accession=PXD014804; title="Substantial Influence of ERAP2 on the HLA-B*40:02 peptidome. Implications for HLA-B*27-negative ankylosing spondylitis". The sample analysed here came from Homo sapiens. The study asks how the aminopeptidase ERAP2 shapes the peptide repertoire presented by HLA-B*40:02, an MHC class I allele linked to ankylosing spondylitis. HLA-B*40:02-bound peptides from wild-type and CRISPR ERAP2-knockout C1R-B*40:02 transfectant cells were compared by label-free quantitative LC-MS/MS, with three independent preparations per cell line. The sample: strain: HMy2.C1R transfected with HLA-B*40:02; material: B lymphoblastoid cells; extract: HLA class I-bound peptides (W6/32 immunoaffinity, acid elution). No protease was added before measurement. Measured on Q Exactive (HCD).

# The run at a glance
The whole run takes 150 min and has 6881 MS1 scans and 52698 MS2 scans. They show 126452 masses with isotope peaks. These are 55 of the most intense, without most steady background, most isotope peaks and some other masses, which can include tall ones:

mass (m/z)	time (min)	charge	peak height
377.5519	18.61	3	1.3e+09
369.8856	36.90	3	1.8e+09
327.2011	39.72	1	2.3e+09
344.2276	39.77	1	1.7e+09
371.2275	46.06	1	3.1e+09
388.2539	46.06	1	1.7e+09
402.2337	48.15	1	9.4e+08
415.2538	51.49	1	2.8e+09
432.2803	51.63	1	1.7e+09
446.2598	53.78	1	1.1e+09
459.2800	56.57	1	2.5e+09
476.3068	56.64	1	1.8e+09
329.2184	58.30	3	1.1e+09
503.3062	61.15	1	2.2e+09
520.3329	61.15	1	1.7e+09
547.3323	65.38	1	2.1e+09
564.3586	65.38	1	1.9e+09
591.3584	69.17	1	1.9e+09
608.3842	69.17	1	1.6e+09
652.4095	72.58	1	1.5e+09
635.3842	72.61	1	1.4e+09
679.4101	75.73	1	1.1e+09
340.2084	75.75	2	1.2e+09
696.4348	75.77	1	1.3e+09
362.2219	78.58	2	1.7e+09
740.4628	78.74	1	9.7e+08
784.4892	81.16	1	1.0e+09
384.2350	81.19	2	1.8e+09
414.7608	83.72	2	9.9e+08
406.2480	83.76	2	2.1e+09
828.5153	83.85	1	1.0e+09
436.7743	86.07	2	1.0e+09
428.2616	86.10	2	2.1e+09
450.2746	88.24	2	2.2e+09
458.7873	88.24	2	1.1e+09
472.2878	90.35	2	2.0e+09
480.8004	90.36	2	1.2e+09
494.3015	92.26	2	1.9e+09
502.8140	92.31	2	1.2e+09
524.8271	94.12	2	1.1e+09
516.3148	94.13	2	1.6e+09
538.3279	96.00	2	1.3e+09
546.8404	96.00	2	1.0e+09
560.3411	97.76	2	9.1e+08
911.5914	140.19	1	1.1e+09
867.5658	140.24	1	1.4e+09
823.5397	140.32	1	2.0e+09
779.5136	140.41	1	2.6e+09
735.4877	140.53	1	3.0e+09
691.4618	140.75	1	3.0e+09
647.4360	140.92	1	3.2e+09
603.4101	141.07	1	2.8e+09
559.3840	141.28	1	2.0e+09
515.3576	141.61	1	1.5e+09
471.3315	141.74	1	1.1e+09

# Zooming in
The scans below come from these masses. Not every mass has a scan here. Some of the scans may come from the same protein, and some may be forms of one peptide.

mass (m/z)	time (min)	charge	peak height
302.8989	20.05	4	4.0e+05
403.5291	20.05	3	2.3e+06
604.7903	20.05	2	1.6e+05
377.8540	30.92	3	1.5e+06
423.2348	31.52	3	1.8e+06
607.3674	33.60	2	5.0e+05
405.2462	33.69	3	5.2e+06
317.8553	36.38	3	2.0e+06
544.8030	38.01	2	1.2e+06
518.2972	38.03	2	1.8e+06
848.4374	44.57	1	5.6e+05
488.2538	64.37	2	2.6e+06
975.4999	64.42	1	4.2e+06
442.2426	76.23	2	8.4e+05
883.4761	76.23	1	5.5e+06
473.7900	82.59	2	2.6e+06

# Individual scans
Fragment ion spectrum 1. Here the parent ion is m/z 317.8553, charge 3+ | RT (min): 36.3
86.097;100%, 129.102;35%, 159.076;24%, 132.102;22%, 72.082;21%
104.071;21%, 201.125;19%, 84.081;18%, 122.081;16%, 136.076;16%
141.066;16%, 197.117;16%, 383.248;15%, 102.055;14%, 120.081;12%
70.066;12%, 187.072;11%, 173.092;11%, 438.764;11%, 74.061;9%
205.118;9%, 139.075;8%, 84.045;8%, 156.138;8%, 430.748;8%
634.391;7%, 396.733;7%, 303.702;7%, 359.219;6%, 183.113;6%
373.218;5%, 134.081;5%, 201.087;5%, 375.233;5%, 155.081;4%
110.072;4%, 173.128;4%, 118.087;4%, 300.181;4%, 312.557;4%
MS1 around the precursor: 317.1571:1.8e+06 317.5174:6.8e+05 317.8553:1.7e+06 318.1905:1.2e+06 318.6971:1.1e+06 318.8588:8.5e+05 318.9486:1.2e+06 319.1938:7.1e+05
Best candidate: GEYKKTLL (moderate)
Interpreted peaks: {"132.102": "y(1)", "383.248": "y(6)^2", "187.072": "b(2)", "438.764": "y(7)-H2O^2", "159.076": "a(2)", "74.061": "imm(T)", "84.045": "imm(E-H2O)", "84.081": "imm(K-NH3)", "86.097": "imm(L/I)", "102.055": "imm(E)", "136.076": "imm(Y)"}

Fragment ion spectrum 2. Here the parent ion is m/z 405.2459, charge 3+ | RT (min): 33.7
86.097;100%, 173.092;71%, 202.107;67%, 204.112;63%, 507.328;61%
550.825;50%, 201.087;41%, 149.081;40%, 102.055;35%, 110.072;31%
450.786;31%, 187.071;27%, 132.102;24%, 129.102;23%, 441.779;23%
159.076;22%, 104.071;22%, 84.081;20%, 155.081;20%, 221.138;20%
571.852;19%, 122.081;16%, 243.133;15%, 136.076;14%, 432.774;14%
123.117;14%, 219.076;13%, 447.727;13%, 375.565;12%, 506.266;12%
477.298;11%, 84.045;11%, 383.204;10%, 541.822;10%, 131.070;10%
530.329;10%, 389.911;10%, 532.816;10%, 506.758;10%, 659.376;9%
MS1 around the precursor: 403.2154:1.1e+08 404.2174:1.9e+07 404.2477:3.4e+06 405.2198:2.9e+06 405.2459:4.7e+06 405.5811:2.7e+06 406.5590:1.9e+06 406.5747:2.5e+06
Best candidate: AEIKRINKEL (very strong)
Interpreted peaks: {"132.102": "y(1)", "450.786": "y(7)^2", "507.328": "y(8)^2", "571.852": "y(9)^2", "201.087": "b(2)", "477.298": "b(8)^2", "541.822": "b(9)^2", "243.133": "y(2)-H2O", "441.779": "y(7)-H2O^2", "532.816": "b(9)-H2O^2", "173.092": "a(2)", "84.045": "imm(E-H2O)", "84.081": "imm(K-NH3)", "86.097": "imm(L/I)", "102.055": "imm(E)"}

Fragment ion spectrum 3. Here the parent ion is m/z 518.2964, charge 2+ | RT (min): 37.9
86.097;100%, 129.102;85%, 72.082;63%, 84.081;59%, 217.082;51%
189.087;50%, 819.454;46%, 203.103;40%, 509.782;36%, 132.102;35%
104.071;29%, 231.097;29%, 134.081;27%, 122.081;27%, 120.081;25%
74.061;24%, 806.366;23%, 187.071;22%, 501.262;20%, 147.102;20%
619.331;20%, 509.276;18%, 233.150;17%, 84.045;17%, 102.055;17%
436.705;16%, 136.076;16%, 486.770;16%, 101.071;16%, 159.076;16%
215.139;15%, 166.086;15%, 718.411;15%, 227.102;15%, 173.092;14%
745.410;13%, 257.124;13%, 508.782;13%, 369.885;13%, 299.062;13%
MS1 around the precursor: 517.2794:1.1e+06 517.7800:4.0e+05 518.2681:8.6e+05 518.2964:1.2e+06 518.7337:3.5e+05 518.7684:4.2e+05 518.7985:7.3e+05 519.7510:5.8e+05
Best candidate: KEKLATAQF (weak)
Interpreted peaks: {"166.086": "y(1)", "509.782": "precursor-NH3^2", "74.061": "imm(T)", "84.045": "imm(E-H2O)", "84.081": "imm(K-NH3)", "86.097": "imm(L/I)", "101.071": "imm(Q)", "102.055": "imm(E)", "120.081": "imm(F)"}

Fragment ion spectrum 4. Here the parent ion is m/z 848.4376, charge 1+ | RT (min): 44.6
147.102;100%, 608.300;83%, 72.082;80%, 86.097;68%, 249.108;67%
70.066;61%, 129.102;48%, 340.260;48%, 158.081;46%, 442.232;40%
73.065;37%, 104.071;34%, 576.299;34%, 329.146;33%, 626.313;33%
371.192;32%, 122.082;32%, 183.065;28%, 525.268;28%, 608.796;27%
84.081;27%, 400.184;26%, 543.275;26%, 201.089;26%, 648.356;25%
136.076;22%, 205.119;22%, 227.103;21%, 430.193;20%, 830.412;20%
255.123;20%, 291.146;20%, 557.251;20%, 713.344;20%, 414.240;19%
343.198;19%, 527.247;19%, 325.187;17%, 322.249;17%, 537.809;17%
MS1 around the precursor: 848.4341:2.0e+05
Best candidate: AEIGATTSV (very strong)
Interpreted peaks: {"205.119": "y(2)", "648.356": "y(7)", "201.089": "b(2)", "371.192": "b(4)", "442.232": "b(5)", "543.275": "b(6)", "525.268": "b(6)-H2O", "626.313": "b(7)-H2O", "713.344": "b(8)-H2O", "343.198": "a(4)", "830.412": "precursor-H2O", "72.082": "imm(V)", "86.097": "imm(L/I)"}

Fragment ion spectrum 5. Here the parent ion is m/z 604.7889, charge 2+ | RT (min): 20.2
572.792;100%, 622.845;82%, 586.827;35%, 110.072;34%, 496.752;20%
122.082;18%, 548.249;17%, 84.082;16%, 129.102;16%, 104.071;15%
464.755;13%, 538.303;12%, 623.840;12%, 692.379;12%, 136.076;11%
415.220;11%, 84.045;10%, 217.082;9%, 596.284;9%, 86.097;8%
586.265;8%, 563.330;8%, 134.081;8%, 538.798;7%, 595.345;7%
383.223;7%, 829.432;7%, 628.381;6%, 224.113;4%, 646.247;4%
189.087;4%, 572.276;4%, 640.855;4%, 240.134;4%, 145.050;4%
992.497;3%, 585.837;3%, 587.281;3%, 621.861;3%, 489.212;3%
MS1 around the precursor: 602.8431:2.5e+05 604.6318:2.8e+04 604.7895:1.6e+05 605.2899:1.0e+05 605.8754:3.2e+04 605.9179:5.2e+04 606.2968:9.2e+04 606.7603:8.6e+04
Best candidate: SEYHEKRM[+15.9949]L (very strong)
Interpreted peaks: {"563.330": "y(4)", "692.379": "y(5)", "829.432": "y(6)", "415.220": "y(6)^2", "992.497": "y(7)", "496.752": "y(7)^2", "217.082": "b(2)", "646.247": "b(5)", "628.381": "y(5)-CH4SO", "383.223": "y(6)-CH4SO^2", "464.755": "y(7)-CH4SO^2", "189.087": "a(2)", "572.792": "precursor-CH4SO^2", "84.045": "imm(E-H2O)", "84.082": "imm(K-NH3)", "86.097": "imm(L/I)", "110.072": "imm(H)", "136.076": "imm(Y)"}

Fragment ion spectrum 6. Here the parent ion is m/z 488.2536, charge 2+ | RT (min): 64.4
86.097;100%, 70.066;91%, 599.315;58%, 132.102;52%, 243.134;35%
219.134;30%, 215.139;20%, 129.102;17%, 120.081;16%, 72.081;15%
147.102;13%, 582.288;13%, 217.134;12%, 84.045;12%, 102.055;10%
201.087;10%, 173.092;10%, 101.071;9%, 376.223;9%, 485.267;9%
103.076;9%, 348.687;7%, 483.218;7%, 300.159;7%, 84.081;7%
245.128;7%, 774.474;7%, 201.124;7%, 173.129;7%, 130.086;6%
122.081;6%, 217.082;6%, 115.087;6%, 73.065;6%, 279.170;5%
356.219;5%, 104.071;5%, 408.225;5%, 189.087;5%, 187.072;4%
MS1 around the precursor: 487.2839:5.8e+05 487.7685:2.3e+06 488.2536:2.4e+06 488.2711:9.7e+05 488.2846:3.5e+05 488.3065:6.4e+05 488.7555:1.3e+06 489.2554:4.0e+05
Best candidate: IELEGSQSL (very strong)
Interpreted peaks: {"132.102": "y(1)", "219.134": "y(2)", "243.134": "b(2)", "356.219": "b(3)", "201.124": "y(2)-H2O", "215.139": "a(2)", "84.045": "imm(E-H2O)", "86.097": "imm(L/I)", "101.071": "imm(Q)", "102.055": "imm(E)"}

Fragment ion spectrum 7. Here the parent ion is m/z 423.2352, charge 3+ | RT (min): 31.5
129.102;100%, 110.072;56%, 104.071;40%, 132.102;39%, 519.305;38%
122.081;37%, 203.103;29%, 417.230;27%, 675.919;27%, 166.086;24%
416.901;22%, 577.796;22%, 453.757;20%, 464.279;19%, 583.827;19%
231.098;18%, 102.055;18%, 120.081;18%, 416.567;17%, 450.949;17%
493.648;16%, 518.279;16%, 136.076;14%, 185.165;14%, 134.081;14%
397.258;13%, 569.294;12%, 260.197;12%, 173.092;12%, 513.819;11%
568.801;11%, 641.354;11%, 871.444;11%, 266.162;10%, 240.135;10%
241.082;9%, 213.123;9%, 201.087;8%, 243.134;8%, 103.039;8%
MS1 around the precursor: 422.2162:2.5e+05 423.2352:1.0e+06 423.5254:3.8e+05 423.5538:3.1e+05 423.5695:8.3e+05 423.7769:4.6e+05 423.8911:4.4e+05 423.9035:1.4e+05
Best candidate: TEFRSLHHKL (very strong)
Interpreted peaks: {"132.102": "y(1)", "260.197": "y(2)", "397.258": "y(3)", "519.305": "y(8)^2", "583.827": "y(9)^2", "231.098": "b(2)", "871.444": "b(7)", "568.801": "b(9)^2", "203.103": "a(2)", "417.230": "precursor-H2O^3", "102.055": "imm(E)", "110.072": "imm(H)", "120.081": "imm(F)"}

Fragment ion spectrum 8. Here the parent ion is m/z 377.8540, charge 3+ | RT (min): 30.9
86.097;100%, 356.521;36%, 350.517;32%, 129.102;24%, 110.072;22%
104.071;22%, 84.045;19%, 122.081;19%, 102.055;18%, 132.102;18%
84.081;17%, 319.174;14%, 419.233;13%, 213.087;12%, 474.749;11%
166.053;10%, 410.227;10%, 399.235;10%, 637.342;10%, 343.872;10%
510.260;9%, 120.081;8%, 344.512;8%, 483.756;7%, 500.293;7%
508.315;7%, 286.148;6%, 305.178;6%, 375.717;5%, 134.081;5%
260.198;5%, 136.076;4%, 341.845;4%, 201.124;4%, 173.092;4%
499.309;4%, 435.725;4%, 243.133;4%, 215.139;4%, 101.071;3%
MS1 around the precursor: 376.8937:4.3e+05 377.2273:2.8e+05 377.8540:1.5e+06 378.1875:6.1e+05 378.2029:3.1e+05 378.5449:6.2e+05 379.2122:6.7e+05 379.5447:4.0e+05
Best candidate: RELTHLSEM[+15.9949] (very strong)
Interpreted peaks: {"166.053": "y(1)", "286.148": "b(2)", "399.235": "b(3)", "637.342": "b(5)", "319.174": "b(5)^2", "375.717": "b(6)^2", "419.233": "b(7)^2", "483.756": "b(8)^2", "410.227": "b(7)-H2O^2", "474.749": "b(8)-H2O^2", "356.521": "precursor-CH4SO^3", "201.124": "int. LS", "215.139": "int. LT", "243.133": "int. EL", "84.045": "imm(E-H2O)", "86.097": "imm(L/I)", "102.055": "imm(E)", "110.072": "imm(H)"}

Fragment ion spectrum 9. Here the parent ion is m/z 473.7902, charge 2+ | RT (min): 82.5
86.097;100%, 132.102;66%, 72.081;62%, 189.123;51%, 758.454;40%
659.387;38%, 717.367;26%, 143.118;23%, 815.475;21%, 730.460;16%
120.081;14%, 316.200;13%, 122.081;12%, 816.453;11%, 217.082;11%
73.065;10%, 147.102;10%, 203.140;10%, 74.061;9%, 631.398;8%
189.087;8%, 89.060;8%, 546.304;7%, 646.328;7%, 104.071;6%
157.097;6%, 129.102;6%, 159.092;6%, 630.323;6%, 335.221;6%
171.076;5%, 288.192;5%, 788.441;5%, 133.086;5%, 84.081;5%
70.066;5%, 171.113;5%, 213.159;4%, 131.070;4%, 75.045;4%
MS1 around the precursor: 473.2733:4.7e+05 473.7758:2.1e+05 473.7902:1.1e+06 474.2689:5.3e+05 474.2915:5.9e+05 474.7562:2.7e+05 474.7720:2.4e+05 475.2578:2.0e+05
Best candidate: FERLIVGL (very strong)
Interpreted peaks: {"132.102": "y(1)", "189.123": "y(2)", "288.192": "y(3)", "546.304": "b(4)", "659.387": "b(5)", "758.454": "b(6)", "815.475": "b(7)", "171.113": "y(2)-H2O", "730.460": "a(6)", "129.102": "int. VG-CO", "157.097": "int. VG", "213.159": "int. IV", "72.081": "imm(V)", "86.097": "imm(L/I)", "120.081": "imm(F)"}

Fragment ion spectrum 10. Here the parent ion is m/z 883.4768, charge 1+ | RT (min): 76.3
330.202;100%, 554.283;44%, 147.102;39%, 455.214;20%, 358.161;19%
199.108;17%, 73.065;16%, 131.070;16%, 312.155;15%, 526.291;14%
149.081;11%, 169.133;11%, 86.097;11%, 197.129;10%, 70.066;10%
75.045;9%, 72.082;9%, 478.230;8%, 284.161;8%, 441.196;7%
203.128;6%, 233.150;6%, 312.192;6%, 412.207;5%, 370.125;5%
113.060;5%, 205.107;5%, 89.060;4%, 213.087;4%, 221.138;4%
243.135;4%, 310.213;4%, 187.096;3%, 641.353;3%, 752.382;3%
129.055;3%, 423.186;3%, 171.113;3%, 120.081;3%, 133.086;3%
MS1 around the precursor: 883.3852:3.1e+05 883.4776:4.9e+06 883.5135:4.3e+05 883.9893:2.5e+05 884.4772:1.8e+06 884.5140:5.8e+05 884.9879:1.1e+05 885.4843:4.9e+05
Best candidate: IEDPVPTL (very strong)
Interpreted peaks: {"233.150": "y(2)", "330.202": "y(3)", "641.353": "y(6)", "243.135": "b(2)", "358.161": "b(3)", "455.214": "b(4)", "554.283": "b(5)", "752.382": "b(7)", "312.192": "y(3)-H2O", "526.291": "a(5)", "169.133": "int. PV-CO", "171.113": "int. PT-CO", "197.129": "int. PV", "199.108": "int. PT", "213.087": "int. DP", "312.155": "int. DPV", "441.196": "int. EDPV", "70.066": "imm(P)", "72.082": "imm(V)", "86.097": "imm(L/I)"}

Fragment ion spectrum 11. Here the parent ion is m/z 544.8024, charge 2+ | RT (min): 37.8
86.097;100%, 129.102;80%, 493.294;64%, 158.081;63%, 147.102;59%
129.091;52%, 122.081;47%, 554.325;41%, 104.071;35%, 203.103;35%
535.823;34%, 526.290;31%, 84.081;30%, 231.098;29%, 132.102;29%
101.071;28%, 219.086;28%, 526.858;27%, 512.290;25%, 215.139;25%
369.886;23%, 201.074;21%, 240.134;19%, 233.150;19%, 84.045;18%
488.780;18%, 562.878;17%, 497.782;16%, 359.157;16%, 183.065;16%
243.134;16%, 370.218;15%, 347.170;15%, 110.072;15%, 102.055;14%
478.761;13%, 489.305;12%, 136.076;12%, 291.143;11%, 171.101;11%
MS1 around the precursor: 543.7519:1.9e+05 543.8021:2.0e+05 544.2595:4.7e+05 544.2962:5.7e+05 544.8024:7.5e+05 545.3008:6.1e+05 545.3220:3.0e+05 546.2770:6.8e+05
Best candidate: TEQLQKQTL (very strong)
Interpreted peaks: {"132.102": "y(1)", "233.150": "y(2)", "489.305": "y(4)", "231.098": "b(2)", "359.157": "b(3)", "215.139": "y(2)-H2O", "203.103": "a(2)", "84.045": "imm(E-H2O)", "84.081": "imm(K-NH3)", "86.097": "imm(L/I)", "101.071": "imm(Q)", "102.055": "imm(E)"}

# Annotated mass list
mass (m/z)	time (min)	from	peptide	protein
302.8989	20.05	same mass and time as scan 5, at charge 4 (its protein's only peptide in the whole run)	SEYHEKRM[+15.9949]L	HDHD5 (rests on one peptide)
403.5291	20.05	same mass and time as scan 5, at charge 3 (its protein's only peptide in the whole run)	SEYHEKRM[+15.9949]L	HDHD5 (rests on one peptide)
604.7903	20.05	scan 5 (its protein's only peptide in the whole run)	SEYHEKRM[+15.9949]L	HDHD5 (rests on one peptide)
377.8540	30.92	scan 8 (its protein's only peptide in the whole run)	RELTHLSEM[+15.9949]	PDE4D (or a close relative) (rests on one peptide)
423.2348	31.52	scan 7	TEFRSLHHKL	SNX29
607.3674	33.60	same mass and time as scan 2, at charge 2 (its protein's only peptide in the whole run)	AEIKRINKEL	AP2A1 (or a close relative) (rests on one peptide)
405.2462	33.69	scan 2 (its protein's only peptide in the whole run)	AEIKRINKEL	AP2A1 (or a close relative) (rests on one peptide)
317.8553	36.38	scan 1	GEYKKTLL (uncertain)	ANXA6, if the peptide is right
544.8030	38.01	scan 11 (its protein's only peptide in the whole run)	TEQLQKQTL	FAM53C (rests on one peptide)
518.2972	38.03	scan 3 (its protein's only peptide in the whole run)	KEKLATAQF (uncertain)	NUF2, if the peptide is right (rests on one peptide)
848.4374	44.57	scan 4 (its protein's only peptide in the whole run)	AEIGATTSV	ACO2 (rests on one peptide)
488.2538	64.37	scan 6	IELEGSQSL	ABR
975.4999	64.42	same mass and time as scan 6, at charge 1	IELEGSQSL	ABR
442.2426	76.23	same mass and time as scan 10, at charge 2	IEDPVPTL	CNOT3
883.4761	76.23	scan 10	IEDPVPTL	CNOT3
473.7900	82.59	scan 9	FERLIVGL	ANXA6